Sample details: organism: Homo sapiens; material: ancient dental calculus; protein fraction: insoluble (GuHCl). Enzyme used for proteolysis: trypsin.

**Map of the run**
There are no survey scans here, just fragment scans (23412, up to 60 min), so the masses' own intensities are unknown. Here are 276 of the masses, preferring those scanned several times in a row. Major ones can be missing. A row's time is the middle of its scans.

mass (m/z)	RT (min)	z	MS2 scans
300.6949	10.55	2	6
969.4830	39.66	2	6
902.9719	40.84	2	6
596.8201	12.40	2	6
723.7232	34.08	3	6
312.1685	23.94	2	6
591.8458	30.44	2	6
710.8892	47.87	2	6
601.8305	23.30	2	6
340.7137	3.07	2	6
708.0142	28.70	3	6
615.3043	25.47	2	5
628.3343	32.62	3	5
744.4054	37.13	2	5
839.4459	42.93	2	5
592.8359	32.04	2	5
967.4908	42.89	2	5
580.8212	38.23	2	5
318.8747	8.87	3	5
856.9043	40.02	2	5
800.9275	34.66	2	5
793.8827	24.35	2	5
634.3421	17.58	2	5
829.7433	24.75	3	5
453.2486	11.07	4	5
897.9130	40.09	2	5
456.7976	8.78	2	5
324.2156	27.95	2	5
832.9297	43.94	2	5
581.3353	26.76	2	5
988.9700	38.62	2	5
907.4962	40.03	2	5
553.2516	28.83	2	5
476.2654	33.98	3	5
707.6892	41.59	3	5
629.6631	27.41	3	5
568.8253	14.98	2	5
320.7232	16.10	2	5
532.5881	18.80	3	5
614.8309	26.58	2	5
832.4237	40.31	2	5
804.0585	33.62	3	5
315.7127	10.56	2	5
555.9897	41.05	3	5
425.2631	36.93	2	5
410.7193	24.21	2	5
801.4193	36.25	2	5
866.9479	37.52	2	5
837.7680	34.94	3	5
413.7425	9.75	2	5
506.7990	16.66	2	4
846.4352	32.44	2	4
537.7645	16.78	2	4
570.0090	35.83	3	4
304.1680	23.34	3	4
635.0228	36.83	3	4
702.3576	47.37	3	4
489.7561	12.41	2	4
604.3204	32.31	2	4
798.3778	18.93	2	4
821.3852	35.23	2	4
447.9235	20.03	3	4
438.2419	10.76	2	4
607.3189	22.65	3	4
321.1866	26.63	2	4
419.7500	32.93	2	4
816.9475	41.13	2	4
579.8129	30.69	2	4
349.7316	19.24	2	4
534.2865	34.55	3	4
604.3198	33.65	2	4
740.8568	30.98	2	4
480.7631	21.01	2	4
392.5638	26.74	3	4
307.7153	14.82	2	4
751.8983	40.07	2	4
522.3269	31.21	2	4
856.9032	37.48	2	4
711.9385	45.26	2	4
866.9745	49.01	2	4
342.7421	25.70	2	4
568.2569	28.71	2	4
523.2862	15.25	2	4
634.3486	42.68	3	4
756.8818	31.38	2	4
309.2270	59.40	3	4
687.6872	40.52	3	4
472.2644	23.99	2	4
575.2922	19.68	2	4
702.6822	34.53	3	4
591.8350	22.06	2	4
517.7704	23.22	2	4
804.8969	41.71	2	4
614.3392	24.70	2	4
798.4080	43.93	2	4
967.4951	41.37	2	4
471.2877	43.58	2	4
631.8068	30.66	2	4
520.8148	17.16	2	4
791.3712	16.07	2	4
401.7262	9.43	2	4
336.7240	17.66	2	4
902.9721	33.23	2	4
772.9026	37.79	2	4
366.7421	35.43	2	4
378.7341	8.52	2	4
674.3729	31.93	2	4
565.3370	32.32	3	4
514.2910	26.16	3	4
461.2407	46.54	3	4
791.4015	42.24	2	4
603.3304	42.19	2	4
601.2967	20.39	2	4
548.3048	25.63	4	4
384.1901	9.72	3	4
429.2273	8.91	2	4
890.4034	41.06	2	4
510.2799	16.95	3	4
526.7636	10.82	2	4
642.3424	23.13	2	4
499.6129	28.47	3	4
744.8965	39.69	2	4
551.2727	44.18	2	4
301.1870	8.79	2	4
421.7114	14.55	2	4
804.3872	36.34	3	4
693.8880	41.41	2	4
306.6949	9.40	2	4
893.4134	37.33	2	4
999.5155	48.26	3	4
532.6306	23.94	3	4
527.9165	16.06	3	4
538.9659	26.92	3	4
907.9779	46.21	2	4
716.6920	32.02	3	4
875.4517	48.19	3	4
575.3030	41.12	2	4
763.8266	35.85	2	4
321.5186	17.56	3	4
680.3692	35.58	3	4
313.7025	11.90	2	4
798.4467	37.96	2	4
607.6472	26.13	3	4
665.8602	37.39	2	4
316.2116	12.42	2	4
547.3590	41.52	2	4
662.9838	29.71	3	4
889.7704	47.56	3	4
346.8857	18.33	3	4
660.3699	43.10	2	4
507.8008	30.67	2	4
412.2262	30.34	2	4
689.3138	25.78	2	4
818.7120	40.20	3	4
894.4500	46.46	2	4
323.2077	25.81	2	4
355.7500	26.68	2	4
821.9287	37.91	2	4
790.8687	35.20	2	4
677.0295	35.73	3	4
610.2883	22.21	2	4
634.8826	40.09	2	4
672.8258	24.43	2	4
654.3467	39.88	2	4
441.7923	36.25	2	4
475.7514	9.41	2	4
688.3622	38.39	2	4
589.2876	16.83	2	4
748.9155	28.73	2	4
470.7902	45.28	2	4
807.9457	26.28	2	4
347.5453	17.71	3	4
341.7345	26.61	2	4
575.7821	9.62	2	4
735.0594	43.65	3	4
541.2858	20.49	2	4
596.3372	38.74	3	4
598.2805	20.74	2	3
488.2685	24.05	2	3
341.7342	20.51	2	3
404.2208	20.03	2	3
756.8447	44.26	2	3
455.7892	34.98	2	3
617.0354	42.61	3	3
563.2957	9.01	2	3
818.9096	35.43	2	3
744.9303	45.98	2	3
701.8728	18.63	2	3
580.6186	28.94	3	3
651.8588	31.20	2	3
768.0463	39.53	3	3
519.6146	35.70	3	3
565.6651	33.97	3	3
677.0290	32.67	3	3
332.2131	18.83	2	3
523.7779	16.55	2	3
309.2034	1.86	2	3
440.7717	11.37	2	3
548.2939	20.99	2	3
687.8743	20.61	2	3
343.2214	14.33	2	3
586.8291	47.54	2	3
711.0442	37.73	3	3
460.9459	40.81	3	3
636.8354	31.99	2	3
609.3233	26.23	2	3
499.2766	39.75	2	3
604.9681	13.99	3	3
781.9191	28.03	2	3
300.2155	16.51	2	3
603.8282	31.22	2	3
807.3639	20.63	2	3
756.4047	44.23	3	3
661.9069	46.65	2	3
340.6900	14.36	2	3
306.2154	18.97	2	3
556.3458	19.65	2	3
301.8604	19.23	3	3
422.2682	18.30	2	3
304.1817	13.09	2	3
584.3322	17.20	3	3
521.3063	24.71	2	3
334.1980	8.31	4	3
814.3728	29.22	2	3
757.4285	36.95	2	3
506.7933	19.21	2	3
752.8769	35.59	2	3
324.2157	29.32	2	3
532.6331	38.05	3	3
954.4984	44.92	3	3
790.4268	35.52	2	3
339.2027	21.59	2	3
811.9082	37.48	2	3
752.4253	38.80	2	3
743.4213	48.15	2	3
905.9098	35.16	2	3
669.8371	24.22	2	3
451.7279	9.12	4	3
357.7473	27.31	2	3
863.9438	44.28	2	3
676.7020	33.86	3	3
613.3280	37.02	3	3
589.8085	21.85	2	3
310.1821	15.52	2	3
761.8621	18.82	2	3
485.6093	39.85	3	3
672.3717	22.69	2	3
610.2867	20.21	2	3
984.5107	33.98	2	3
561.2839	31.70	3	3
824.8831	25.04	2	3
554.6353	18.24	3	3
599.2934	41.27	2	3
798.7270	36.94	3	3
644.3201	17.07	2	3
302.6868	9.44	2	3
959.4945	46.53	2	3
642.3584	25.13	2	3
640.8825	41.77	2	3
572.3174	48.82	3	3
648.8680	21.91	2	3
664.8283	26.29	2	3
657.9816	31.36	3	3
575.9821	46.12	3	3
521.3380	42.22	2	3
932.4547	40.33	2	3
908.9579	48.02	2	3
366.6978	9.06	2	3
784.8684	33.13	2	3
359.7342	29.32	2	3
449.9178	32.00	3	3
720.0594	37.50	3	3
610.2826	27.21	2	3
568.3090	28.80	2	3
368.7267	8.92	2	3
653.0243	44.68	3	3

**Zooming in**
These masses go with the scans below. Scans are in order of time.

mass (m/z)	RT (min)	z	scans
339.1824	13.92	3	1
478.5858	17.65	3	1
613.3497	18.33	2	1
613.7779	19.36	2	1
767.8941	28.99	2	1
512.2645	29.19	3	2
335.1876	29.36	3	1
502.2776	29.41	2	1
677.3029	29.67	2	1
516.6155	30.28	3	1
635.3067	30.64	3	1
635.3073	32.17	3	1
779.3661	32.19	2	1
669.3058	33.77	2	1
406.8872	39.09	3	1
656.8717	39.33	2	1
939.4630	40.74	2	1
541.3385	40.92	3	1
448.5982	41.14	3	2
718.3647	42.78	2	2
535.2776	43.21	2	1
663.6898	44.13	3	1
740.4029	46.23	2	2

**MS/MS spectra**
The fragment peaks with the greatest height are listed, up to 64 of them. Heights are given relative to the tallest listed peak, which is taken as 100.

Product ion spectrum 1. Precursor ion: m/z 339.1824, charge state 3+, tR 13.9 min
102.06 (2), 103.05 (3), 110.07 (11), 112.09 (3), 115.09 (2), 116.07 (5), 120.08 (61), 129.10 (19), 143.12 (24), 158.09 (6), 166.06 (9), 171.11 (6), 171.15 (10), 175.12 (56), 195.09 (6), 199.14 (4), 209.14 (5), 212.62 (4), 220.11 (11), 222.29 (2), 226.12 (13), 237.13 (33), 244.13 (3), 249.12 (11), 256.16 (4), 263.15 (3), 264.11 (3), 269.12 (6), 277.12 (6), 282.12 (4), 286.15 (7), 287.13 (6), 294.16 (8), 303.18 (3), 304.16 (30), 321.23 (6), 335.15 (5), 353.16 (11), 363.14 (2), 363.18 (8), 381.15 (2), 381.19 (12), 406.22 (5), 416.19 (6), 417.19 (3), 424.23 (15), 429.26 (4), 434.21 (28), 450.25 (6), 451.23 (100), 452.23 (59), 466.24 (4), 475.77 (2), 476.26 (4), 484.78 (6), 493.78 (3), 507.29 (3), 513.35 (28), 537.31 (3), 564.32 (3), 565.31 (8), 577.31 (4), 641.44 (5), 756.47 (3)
Leading candidate: VHGSAIFER
Conf.: 99%
Ions assigned:
102.06  E immonium
110.07  H immonium
112.09  R-NH3 immonium
120.08  F immonium
158.09  y1-NH3
175.12  y1
195.09  internal-HG
209.14  a2
226.12  y3++
237.13  b2
249.12  internal-FE-CO
264.11  internal-HGS-H2O
277.12  internal-FE
282.12  internal-HGS
286.15  y2-H2O
287.13  y2-NH3
294.16  b3
304.16  y2
353.16  internal-HGSA
363.18  b4-H2O
381.19  b4
424.23  a5
434.21  b5-H2O
451.23  y3
452.23  b5
537.31  a6
564.32  y4
565.31  b6
Probable second peptide in the scan: VVGLQTDKPLKR, 4+, precursor 339.21. Ions: b2 199.14, b3 256.16, y4 513.35, y5 641.44, y6 756.47

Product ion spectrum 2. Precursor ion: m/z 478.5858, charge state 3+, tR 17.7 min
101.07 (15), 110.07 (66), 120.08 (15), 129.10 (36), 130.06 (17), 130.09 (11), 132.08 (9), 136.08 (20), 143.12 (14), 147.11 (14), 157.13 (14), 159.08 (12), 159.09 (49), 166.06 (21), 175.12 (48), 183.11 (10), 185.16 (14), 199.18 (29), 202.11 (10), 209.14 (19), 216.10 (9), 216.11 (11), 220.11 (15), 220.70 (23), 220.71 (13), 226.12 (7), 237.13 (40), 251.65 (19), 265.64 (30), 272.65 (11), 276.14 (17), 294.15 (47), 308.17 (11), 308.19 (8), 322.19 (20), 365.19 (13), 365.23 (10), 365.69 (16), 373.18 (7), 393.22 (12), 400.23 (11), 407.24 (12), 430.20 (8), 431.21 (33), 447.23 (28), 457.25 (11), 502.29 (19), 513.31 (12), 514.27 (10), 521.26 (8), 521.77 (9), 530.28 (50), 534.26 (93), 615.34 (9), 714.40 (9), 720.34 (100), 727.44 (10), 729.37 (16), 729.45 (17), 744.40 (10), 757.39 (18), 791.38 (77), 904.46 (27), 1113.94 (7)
Leading candidate: VHGVHLAWSGNTR
Conf.: 99%
Ions assigned:
110.07  H immonium
159.09  W immonium
175.12  y1
209.14  a2
216.10  internal-NT
237.13  b2
265.64  b5++
276.14  b3-H2O
294.15  b3
322.19  b6++
365.23  a4
373.18  y3-NH3
393.22  b4
407.24  internal-GVHL
430.20  y4-NH3
431.21  internal-HGVH
447.23  y4
502.29  a5
521.26  y9++
521.77  y9++ isotope
530.28  b5
534.26  y5
714.40  b7
720.34  y6
791.38  y7
904.46  y8

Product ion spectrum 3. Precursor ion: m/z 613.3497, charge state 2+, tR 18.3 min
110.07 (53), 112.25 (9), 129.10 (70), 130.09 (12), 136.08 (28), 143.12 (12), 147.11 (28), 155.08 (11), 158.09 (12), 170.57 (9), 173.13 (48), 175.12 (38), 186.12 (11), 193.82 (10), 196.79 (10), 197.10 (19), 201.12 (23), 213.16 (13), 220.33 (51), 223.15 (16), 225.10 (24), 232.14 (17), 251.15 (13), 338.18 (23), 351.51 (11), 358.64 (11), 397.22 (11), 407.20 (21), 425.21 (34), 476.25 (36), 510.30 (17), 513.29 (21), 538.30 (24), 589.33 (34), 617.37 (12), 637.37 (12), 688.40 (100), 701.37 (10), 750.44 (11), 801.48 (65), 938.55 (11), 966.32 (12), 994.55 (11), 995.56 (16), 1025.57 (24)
Leading candidate: SLSHIVLSGGGAK
Conf.: 99%
Ions assigned:
110.07  H immonium
129.10  y1-H2O
130.09  y1-NH3
147.11  y1
173.13  a2
197.10  internal-SH-CO
201.12  b2
213.16  internal-IV
223.15  internal-HI-CO
225.10  internal-SH
251.15  internal-HI
338.18  internal-LSH
397.22  a4
407.20  b4-H2O
425.21  b4
476.25  y6
510.30  a5
513.29  y11++
538.30  b5
589.33  y7
637.37  b6
688.40  y8
750.44  b7
801.48  y9
938.55  y10
1025.57  y11

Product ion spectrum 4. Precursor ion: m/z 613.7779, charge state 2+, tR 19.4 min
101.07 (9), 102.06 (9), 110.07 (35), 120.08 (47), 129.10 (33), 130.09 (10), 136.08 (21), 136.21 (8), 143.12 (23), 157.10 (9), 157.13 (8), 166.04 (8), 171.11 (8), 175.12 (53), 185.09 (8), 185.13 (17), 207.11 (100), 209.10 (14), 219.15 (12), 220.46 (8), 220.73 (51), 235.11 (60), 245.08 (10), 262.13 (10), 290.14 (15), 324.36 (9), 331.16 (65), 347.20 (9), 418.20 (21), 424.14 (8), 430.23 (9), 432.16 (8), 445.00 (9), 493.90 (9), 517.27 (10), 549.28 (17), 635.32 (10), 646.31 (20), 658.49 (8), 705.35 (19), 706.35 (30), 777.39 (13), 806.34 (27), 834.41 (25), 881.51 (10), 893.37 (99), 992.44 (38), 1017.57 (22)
Leading candidate: no peptide assigned

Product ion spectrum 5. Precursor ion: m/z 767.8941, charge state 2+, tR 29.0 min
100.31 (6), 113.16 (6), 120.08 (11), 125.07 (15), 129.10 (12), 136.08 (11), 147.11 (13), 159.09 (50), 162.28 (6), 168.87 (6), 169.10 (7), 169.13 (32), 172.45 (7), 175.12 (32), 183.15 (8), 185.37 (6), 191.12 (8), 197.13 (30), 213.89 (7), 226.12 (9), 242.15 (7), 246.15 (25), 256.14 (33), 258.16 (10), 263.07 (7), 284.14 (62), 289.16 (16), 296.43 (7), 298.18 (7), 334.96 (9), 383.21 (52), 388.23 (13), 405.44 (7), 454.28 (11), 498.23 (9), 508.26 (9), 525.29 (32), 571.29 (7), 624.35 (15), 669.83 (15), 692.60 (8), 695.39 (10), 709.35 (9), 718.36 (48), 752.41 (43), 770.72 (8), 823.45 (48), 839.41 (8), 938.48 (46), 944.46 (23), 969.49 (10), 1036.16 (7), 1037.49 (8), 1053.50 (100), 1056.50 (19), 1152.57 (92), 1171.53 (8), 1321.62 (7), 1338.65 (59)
Leading candidate: VPWVDDAGAVHVNR
Conf.: 99%
Ions assigned:
159.09  W immonium
169.13  a2
175.12  y1
197.13  b2
256.14  internal-PW-CO
284.14  internal-PW
289.16  y2
383.21  b3
388.23  y3
498.23  internal-PWVD
508.26  y4-NH3
525.29  y4
624.35  y5
669.83  y12++
695.39  y6
709.35  y13-H2O++
718.36  y13++
752.41  y7
823.45  y8
938.48  y9
1053.50  y10
1152.57  y11
1321.62  y12-NH3
1338.65  y12

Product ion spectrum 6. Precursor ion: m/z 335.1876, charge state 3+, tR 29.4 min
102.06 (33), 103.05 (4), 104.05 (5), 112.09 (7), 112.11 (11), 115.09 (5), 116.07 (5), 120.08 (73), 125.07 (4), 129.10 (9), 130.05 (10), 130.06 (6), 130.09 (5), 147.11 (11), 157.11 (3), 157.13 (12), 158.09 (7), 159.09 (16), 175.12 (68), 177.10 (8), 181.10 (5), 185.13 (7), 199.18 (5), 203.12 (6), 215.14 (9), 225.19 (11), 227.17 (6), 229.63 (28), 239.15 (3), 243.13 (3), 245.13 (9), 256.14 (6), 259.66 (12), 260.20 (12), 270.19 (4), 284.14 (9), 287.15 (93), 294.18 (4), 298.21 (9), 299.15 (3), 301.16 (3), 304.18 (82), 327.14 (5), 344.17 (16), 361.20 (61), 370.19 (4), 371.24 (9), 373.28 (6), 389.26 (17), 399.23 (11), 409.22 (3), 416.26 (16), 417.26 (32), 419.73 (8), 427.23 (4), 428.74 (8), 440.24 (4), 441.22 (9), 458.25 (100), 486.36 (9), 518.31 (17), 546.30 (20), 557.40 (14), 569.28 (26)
Leading candidate: FRLEPWR
Conf.: 99%
Ions assigned:
102.06  E immonium
112.09  R-NH3 immonium
120.08  F immonium
157.11  y1-H2O
158.09  y1-NH3
159.09  W immonium
175.12  y1
215.14  internal-LE-CO
229.63  y3++
243.13  internal-LE
256.14  internal-PW-CO
270.19  internal-RL
284.14  internal-PW
287.15  b2-NH3
304.18  b2
344.17  y2-NH3
361.20  y2
389.26  a3
399.23  internal-RLE
417.26  b3
419.73  y6-H2O++
428.74  y6++
440.24  y3-H2O
441.22  y3-NH3
458.25  y3
518.31  a4
546.30  b4
569.28  y4-H2O

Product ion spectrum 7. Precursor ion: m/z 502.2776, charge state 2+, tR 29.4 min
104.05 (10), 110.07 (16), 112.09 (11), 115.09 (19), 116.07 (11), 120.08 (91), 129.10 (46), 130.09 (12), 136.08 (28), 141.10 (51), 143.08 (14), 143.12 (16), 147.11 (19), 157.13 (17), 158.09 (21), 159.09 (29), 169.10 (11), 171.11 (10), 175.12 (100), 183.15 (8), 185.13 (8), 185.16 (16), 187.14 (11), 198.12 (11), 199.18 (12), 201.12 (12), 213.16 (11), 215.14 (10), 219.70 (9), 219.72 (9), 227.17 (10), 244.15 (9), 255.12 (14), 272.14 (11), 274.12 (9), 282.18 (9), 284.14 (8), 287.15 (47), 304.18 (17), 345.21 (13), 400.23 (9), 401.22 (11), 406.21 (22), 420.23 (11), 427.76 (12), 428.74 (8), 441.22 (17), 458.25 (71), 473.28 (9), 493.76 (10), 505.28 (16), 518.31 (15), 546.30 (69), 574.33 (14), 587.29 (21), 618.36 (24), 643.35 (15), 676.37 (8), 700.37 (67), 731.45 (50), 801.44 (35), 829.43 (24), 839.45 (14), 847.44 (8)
The same neutral mass as scan 6, in a different charge state and at about the same time. The peaks in common include scan 6's b2, b4, y1, y3 and y6++.
Leading candidate: FRLEPWR
Conf.: 99%
Ions assigned:
112.09  R-NH3 immonium
120.08  F immonium
158.09  y1-NH3
159.09  W immonium
175.12  y1
284.14  internal-PW
287.15  b2-NH3
304.18  b2
400.23  b3-NH3
420.23  y6-NH3++
428.74  y6++
441.22  y3-NH3
458.25  y3
493.76  precursor-NH3++
518.31  a4
546.30  b4
587.29  y4
643.35  b5
700.37  y5
801.44  a6
829.43  b6
839.45  y6-NH3

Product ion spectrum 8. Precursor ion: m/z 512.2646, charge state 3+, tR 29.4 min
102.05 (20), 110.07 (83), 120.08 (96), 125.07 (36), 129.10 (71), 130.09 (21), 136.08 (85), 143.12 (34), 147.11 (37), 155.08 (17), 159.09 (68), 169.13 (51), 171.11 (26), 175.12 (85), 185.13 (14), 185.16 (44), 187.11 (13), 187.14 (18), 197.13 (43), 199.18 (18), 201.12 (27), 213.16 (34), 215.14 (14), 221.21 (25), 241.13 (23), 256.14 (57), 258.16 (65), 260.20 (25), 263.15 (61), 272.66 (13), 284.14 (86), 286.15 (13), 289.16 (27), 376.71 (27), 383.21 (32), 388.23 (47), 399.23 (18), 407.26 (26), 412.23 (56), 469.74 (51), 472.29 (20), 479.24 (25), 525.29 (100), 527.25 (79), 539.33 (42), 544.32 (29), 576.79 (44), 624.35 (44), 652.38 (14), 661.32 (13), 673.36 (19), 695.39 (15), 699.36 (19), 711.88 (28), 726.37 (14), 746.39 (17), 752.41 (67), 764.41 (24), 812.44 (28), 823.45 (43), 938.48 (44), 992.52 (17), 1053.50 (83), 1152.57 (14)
The same neutral mass as scan 5, in a different charge state and at about the same time. The peaks in common include that scan's y4, y5, y6, y7, y8, y9, y10 and y11.
Leading candidate: VPWVDDAGAVHVNR
Conf.: 99%
Ions assigned:
110.07  H immonium
143.12  internal-AV-CO
159.09  W immonium
169.13  a2
171.11  internal-AV
175.12  y1
197.13  b2
256.14  internal-PW-CO
258.16  internal-WV-CO
263.15  y4++
284.14  internal-PW
286.15  internal-WV
289.16  y2
376.71  y7++
383.21  b3
388.23  y3
412.23  y8++
469.74  y9++
479.24  y13+++
525.29  y4
527.25  y10++
576.79  y11++
624.35  y5
661.32  y12-NH3++
695.39  y6
752.41  y7
823.45  y8
938.48  y9
1053.50  y10
1152.57  y11

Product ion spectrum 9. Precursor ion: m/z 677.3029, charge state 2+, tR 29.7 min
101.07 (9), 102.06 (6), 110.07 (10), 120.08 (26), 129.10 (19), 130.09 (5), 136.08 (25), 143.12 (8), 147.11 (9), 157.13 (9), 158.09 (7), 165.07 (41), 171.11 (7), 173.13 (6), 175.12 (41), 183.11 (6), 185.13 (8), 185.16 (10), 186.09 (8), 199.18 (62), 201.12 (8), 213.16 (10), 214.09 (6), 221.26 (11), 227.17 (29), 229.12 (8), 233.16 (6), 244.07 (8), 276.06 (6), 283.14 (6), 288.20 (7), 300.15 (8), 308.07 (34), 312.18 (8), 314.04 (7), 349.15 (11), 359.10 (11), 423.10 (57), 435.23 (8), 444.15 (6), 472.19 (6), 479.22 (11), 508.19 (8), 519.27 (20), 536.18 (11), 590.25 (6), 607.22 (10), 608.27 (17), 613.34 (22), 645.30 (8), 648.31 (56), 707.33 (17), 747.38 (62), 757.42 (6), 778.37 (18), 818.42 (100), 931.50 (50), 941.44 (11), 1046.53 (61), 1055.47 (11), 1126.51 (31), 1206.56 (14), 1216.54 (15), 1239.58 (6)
Leading candidate: unknown

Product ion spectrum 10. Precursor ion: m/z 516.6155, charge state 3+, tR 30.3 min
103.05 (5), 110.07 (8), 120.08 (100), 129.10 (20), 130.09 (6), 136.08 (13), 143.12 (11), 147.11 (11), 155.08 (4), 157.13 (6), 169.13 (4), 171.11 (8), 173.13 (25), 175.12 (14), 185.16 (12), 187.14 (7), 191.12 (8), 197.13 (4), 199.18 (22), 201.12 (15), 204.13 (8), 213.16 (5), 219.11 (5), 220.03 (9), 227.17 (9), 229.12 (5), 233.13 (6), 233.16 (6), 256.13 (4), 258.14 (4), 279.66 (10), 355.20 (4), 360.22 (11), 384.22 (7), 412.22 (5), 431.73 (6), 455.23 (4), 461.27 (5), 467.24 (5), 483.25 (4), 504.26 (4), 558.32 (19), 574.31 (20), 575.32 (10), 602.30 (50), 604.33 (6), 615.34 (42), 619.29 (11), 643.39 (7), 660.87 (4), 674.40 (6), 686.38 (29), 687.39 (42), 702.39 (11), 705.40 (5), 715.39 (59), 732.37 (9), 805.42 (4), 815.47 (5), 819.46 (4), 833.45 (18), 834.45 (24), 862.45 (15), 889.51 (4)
Leading candidate: RPGGSFIFAGPTGVGK
Conf.: 99%
Ions assigned:
120.08  F immonium
129.10  y1-H2O
130.09  y1-NH3
147.11  y1
155.08  internal-PG
204.13  y2
219.11  b5-H2O++
256.13  internal-GPT
258.14  internal-TGV
279.66  y6++
355.20  internal-PTGV
360.22  y4
412.22  internal-PTGVG
431.73  b8++
455.23  b5
461.27  y5
558.32  y6
574.31  a6
602.30  b6
615.34  y7
686.38  y8
687.39  a7
715.39  b7
833.45  y9
862.45  b8

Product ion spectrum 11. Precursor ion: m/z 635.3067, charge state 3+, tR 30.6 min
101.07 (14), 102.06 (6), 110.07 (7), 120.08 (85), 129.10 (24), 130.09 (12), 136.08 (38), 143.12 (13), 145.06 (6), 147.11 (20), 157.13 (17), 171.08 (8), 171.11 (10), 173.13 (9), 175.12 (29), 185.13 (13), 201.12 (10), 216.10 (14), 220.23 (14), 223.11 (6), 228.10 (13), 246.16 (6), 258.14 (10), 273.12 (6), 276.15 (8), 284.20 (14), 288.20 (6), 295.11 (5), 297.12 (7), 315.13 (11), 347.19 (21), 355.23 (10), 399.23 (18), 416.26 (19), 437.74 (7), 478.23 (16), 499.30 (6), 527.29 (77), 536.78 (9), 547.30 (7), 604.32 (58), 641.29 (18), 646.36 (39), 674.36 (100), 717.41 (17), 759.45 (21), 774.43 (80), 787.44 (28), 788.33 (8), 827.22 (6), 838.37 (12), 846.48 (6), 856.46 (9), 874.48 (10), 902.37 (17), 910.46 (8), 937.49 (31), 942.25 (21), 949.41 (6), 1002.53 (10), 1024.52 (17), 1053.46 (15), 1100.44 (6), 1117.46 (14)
Leading candidate: RIEQFLSQNM[Oxidation]YMAEK
Conf.: 99%
Ions assigned:
101.07  Q immonium
102.06  E immonium
120.08  F immonium
129.10  y1-H2O
130.09  y1-NH3
136.08  Y immonium
147.11  y1
173.13  internal-LS-CO
201.12  internal-LS
216.10  internal-SQ
258.14  y2-H2O
276.15  y2
295.11  internal-YM
347.19  y3
399.23  b3
437.74  b7++
478.23  y4
499.30  a4
527.29  b4
641.29  y5
646.36  a5
674.36  b5
759.45  a6
787.44  b6
788.33  y6
838.37  y7-CH4SO
846.48  a7
856.46  b7-H2O
874.48  b7
902.37  y7
1002.53  b8
1053.46  y9-CH4SO
1100.44  y9-NH3
1117.46  y9

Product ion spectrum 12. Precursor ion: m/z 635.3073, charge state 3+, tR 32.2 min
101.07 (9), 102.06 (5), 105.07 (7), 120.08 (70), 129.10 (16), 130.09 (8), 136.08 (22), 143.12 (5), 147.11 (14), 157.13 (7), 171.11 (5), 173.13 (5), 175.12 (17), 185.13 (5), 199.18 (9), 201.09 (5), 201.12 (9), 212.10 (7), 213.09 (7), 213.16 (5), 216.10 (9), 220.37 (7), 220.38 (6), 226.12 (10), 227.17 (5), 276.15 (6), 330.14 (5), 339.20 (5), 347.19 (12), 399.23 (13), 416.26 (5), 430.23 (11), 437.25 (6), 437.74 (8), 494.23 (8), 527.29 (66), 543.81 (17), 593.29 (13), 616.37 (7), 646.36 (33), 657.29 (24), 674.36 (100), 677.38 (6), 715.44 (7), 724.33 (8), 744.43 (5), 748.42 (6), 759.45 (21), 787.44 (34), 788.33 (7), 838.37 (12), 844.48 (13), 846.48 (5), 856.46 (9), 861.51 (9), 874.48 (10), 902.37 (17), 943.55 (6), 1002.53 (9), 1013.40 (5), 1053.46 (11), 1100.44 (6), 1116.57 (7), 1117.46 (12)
Same precursor as scan 11, but 2 min later. A modification may sit on another residue here, which would move the fragments between the two sites. The peaks in common include scan 11's b7++, b8, y1, y2, y3, y6, y7 and y9.
Leading candidate: RIEQFLSQNMYM[Oxidation]AEK
Conf.: 99%
Ions assigned:
101.07  Q immonium
102.06  E immonium
120.08  F immonium
129.10  y1-H2O
130.09  y1-NH3
136.08  Y immonium
147.11  y1
173.13  internal-LS-CO
201.09  internal-AE
201.12  internal-LS
216.10  internal-SQ
276.15  y2
330.14  internal-SQN
347.19  y3
399.23  b3
430.23  y4-CH4SO
437.74  b7++
494.23  y4
527.29  b4
593.29  y5-CH4SO
646.36  a5
657.29  y5
674.36  b5
724.33  y6-CH4SO
759.45  a6
787.44  b6
788.33  y6
838.37  y7-CH4SO
846.48  a7
856.46  b7-H2O
874.48  b7
902.37  y7
1002.53  b8
1013.40  y8-NH3
1053.46  y9-CH4SO
1100.44  y9-NH3
1116.57  b9
1117.46  y9

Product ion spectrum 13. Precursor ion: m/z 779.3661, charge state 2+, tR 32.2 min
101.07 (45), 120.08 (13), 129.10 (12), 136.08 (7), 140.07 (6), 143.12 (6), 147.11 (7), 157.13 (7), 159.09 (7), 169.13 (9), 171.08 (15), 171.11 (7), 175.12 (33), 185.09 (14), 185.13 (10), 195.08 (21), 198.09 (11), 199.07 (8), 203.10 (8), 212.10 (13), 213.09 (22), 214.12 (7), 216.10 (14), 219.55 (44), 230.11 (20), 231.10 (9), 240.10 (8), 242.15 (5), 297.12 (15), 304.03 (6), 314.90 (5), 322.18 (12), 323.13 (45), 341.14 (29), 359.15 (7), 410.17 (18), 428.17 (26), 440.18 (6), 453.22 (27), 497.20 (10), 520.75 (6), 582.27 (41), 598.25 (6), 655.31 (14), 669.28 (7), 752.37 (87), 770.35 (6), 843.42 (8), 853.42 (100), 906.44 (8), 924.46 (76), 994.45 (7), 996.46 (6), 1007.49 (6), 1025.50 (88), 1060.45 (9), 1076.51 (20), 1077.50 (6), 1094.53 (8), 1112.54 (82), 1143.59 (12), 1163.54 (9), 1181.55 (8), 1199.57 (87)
Leading candidate: DTQTSTATGIEMFR
Conf.: 99%
Ions assigned:
101.07  Q immonium
120.08  F immonium
143.12  internal-GI-CO
171.11  internal-GI
175.12  y1
199.07  b2-H2O
212.10  internal-TQ-H2O
230.11  internal-TQ
322.18  y2
428.17  b4-H2O
453.22  y3
582.27  y4
752.37  y6
853.42  y7
906.44  y8-H2O
924.46  y8
1007.49  y9-H2O
1025.50  y9
1094.53  y10-H2O
1112.54  y10

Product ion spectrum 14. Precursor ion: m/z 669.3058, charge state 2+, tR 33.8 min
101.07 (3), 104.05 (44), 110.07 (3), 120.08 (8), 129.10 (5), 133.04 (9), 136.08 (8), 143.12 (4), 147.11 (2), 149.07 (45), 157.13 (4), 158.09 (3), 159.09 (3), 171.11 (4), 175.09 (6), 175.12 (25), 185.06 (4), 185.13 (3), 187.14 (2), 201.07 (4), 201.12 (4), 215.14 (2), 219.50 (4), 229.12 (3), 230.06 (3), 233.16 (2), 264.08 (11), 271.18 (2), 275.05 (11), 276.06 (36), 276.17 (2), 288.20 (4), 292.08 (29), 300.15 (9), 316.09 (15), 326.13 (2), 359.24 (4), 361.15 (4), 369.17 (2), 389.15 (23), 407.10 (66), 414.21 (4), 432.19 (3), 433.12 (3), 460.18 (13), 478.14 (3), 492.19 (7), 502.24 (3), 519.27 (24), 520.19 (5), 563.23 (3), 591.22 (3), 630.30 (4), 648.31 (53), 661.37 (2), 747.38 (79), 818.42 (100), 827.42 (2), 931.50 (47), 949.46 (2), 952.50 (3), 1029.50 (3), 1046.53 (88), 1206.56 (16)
Leading candidate: unidentified

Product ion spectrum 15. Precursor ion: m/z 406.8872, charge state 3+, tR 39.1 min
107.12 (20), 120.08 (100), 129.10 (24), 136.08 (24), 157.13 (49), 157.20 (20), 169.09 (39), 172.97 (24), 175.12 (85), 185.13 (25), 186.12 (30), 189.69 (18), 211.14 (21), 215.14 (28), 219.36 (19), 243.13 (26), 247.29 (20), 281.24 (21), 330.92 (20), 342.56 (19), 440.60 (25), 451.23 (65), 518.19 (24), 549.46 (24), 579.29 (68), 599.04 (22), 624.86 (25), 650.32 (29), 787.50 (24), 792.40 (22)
Leading candidate: unassigned

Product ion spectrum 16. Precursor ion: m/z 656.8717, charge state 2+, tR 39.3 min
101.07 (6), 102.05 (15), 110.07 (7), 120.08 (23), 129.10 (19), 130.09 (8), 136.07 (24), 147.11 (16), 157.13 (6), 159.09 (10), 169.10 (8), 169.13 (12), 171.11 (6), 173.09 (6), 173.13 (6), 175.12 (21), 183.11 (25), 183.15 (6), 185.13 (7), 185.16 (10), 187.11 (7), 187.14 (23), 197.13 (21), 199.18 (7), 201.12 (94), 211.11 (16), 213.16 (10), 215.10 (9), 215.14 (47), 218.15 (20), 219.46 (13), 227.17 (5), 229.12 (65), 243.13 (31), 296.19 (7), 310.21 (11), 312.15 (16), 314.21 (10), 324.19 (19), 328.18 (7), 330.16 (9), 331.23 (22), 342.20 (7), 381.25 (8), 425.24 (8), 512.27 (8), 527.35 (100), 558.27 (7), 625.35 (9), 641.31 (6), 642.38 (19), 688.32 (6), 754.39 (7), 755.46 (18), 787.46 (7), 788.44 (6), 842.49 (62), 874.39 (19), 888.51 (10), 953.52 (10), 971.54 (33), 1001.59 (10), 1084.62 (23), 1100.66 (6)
Leading candidate: EVLESLDPVIAK
Conf.: 99%
Ions assigned:
102.05  a1
129.10  y1-H2O
130.09  y1-NH3
147.11  y1
157.13  internal-IA-CO
169.13  internal-PV-CO
185.13  internal-IA
185.16  internal-VL-CO
197.13  internal-PV
201.12  a2
211.11  b2-H2O
213.16  internal-VL
215.14  internal-LE-CO
218.15  y2
229.12  b2
243.13  internal-LE
310.21  internal-PVI
312.15  internal-DPV
314.21  a3
324.19  b3-H2O
330.16  internal-LES
331.23  y3
342.20  b3
381.25  internal-PVIA
425.24  internal-LDPV
527.35  y5
558.27  b5
625.35  y6-NH3
642.38  y6
755.46  y7
842.49  y8
953.52  y9-H2O
971.54  y9
1084.62  y10

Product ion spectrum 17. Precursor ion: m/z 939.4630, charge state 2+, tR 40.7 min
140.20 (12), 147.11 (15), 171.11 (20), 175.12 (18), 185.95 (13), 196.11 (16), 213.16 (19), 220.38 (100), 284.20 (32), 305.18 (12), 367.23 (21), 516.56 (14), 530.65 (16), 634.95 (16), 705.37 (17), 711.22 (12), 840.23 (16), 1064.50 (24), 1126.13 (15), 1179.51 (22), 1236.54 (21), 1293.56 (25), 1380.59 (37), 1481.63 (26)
Leading candidate: IGLLTSGGDC[Carbamidomethyl]QALNATMR
Conf.: 99%
Ions assigned:
171.11  b2
175.12  y1
284.20  b3
705.37  y6
1064.50  y9
1179.51  y10
1236.54  y11
1293.56  y12
1380.59  y13
1481.63  y14

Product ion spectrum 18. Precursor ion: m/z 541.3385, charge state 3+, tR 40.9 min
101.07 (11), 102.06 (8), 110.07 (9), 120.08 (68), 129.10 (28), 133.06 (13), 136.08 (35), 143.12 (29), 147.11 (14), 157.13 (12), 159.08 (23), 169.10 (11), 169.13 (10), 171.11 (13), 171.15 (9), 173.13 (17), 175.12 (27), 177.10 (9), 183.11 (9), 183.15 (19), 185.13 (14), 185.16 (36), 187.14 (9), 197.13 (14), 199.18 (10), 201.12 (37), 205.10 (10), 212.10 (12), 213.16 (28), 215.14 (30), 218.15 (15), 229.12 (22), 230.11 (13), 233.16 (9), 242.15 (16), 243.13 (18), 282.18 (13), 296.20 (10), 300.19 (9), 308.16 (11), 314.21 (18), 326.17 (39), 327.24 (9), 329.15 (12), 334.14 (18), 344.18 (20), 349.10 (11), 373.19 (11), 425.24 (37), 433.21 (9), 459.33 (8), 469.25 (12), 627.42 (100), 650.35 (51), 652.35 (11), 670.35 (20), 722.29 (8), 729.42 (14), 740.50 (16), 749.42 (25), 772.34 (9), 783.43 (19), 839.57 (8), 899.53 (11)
Leading candidate: TGAAQAVALVLPALK[Methyl]GK
Conf.: 50%
Other candidates: TGAAQAVALVLPALKGK[Methyl] - 10%; other - 40%
The site of the modification is ambiguous.
Ions assigned (first sequence):
101.07  Q immonium
129.10  y1-H2O
147.11  y1
159.08  b2
212.10  b3-H2O
230.11  b3
242.15  internal-AVA
282.18  internal-LPA
314.21  y6++
327.24  internal-ALK[Methyl]
459.33  y4
627.42  y6
652.35  b8-H2O
670.35  b8
740.50  y7
783.43  b9
839.57  y8

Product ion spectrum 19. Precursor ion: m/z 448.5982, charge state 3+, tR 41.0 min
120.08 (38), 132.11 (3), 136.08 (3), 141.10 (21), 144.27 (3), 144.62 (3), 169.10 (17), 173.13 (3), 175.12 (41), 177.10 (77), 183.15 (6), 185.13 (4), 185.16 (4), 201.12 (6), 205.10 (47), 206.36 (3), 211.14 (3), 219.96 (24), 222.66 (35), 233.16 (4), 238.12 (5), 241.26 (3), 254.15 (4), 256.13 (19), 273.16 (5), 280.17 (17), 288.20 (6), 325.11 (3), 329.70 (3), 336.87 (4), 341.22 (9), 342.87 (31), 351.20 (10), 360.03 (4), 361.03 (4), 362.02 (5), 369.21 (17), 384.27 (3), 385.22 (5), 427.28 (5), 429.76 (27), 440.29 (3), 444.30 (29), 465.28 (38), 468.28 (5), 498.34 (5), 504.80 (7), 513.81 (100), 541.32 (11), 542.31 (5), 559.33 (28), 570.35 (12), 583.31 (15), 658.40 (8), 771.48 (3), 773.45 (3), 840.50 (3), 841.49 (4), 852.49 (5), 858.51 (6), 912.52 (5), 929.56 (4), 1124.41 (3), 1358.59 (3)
Leading candidate: GFLPASLVDLRR
Conf.: 99%
Ions assigned:
120.08  F immonium
141.10  internal-PA-CO
169.10  internal-PA
173.13  internal-SL-CO
175.12  y1
177.10  a2
183.15  internal-LP-CO
201.12  internal-SL
205.10  b2
211.14  internal-LP
222.66  y3++
238.12  internal-PAS-H2O
256.13  internal-PAS
280.17  y4++
329.70  y5++
342.87  y9+++
369.21  internal-LPAS
385.22  internal-DLR
427.28  y3-NH3
429.76  y7++
444.30  y3
465.28  y8++
468.28  internal-PASLV
504.80  y9-H2O++
513.81  y9++
541.32  y4-H2O
542.31  y4-NH3
559.33  y4
570.35  y10++
583.31  internal-PASLVD
658.40  y5
771.48  y6
840.50  y7-H2O
841.49  y7-NH3
858.51  y7
912.52  y8-NH3
929.56  y8

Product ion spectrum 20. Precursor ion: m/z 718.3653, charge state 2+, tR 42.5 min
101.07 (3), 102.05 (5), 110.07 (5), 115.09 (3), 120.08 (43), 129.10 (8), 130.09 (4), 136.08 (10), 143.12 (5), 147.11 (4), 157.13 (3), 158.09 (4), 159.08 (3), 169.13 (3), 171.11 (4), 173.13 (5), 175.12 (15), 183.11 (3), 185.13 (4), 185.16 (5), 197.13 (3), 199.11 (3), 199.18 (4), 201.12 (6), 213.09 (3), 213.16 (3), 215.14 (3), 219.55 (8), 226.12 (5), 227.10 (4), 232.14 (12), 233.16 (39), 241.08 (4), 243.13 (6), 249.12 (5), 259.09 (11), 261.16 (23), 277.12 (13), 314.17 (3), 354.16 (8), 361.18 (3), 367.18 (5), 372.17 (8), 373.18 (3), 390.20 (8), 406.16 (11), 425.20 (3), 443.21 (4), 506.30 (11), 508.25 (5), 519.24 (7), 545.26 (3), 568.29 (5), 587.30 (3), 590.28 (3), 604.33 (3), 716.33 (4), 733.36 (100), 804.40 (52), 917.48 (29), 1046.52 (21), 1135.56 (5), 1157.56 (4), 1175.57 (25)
Leading candidate: LFEELAPQFEGR
Conf.: 99%
Ions assigned:
101.07  Q immonium
102.05  E immonium
120.08  F immonium
157.13  internal-LA-CO
158.09  y1-NH3
175.12  y1
185.13  internal-LA
215.14  internal-EL-CO
226.12  internal-PQ
232.14  y2
233.16  a2
241.08  internal-EE-H2O
243.13  internal-EL
249.12  internal-FE-CO
259.09  internal-EE
261.16  b2
277.12  internal-FE
314.17  internal-ELA
354.16  internal-EEL-H2O
361.18  y3
367.18  y6++
372.17  internal-EEL
373.18  internal-PQF
390.20  b3
406.16  internal-FEE
443.21  internal-EELA
508.25  y4
519.24  b4
716.33  y6-NH3
733.36  y6
804.40  y7
917.48  y8
1046.52  y9
1157.56  y10-H2O
1175.57  y10

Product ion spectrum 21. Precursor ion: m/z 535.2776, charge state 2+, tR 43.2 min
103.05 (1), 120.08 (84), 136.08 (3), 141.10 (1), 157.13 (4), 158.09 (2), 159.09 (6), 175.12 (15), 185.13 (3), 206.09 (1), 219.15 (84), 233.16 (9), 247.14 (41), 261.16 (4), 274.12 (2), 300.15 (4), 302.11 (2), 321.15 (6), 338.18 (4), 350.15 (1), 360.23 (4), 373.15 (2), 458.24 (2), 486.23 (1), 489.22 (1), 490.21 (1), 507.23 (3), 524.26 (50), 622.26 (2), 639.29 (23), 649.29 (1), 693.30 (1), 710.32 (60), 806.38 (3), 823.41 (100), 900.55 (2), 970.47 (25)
Leading candidate: VFLADWYR
Conf.: 99%
Ions assigned:
120.08  F immonium
136.08  Y immonium
157.13  internal-LA-CO
158.09  y1-NH3
159.09  W immonium
175.12  y1
185.13  internal-LA
219.15  a2
233.16  internal-FL-CO
247.14  b2
261.16  internal-FL
274.12  internal-DW-CO
300.15  internal-LAD
302.11  internal-DW
321.15  y2-NH3
338.18  y2
350.15  internal-WY
360.23  b3
373.15  internal-ADW
486.23  internal-LADW
507.23  y3-NH3
524.26  y3
622.26  y4-NH3
639.29  y4
693.30  y5-NH3
710.32  y5
806.38  y6-NH3
823.41  y6
970.47  y7

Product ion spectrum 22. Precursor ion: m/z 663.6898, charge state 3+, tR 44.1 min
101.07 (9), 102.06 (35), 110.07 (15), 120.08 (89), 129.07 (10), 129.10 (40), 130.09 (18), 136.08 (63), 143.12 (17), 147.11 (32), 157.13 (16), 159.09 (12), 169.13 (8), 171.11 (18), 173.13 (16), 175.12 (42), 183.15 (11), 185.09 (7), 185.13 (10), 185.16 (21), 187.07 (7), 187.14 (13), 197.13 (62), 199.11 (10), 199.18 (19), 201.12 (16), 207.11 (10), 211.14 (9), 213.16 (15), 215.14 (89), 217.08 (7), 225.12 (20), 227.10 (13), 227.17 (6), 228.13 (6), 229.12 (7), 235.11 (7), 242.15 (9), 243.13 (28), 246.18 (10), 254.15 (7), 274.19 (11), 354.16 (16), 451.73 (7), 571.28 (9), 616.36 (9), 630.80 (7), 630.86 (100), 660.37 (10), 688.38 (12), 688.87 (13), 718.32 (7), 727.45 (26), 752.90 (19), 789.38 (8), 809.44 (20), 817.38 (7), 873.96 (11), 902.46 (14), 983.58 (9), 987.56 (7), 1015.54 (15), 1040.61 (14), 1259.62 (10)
Leading candidate: EIELEDPYEK[Methyl]IGAELVK
Conf.: 60%
Other candidates: EIELEDPYE[Methyl]KIGAELVK - 25%; other - 15%
The site of the modification is ambiguous.
Ions assigned (first sequence):
101.07  internal-GA-CO
102.06  a1
129.07  internal-GA
129.10  y1-H2O
130.09  y1-NH3
136.08  Y immonium
143.12  internal-IG-CO
147.11  y1
171.11  internal-IG
185.16  internal-LV-CO
213.16  internal-LV
215.14  a2
225.12  b2-H2O
242.15  internal-IGA
243.13  b2
246.18  y2
354.16  b3-H2O
616.36  y6
630.80  b10++
630.86  y11++
688.38  y12++
688.87  y12++ isotope
752.90  y13++
809.44  y14++
873.96  y15++

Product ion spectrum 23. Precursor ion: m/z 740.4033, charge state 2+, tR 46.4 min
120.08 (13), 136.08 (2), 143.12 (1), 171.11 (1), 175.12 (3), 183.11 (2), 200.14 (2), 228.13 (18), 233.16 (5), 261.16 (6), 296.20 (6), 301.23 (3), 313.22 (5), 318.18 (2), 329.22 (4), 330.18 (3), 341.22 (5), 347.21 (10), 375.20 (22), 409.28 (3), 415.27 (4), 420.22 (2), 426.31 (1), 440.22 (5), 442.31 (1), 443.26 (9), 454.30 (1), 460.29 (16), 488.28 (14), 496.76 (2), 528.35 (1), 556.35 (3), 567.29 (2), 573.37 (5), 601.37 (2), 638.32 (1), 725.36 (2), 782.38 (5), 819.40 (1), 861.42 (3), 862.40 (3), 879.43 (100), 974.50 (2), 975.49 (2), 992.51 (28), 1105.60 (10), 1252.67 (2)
Leading candidate: GGLFILPGSAFGTSR
Conf.: 99%
Ions assigned:
120.08  F immonium
143.12  internal-GL-CO
171.11  internal-GL
175.12  y1
200.14  a3
228.13  b3
233.16  internal-LF-CO
261.16  internal-LF
318.18  internal-GLF
347.21  a4
375.20  b4
420.22  y4
440.22  y9++
460.29  a5
488.28  b5
496.76  y10++
567.29  y5
573.37  a6
601.37  b6
638.32  y6
725.36  y7
782.38  y8
861.42  y9-H2O
862.40  y9-NH3
879.43  y9
974.50  y10-H2O
975.49  y10-NH3
992.51  y10
1105.60  y11
1252.67  y12

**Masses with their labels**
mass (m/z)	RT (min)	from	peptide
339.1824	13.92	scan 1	VHGSAIFER
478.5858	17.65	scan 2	VHGVHLAWSGNTR
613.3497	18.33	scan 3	SLSHIVLSGGGAK
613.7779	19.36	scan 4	no label
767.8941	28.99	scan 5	VPWVDDAGAVHVNR
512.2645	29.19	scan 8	VPWVDDAGAVHVNR
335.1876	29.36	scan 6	FRLEPWR
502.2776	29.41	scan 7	FRLEPWR
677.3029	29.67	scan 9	no label
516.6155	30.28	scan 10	RPGGSFIFAGPTGVGK
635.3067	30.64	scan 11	RIEQFLSQNM[Oxidation]YMAEK
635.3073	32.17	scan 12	RIEQFLSQNMYM[Oxidation]AEK
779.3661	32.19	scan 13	DTQTSTATGIEMFR
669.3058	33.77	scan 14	no label
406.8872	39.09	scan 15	no label
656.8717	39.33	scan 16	EVLESLDPVIAK
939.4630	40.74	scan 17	IGLLTSGGDC[Carbamidomethyl]QALNATMR
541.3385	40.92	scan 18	TGAAQAVALVLPALK[Methyl]GK (only a guess)
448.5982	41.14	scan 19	GFLPASLVDLRR
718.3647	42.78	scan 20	LFEELAPQFEGR
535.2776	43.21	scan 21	VFLADWYR
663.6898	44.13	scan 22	EIELEDPYEK[Methyl]IGAELVK (site uncertain)
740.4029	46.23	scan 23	GGLFILPGSAFGTSR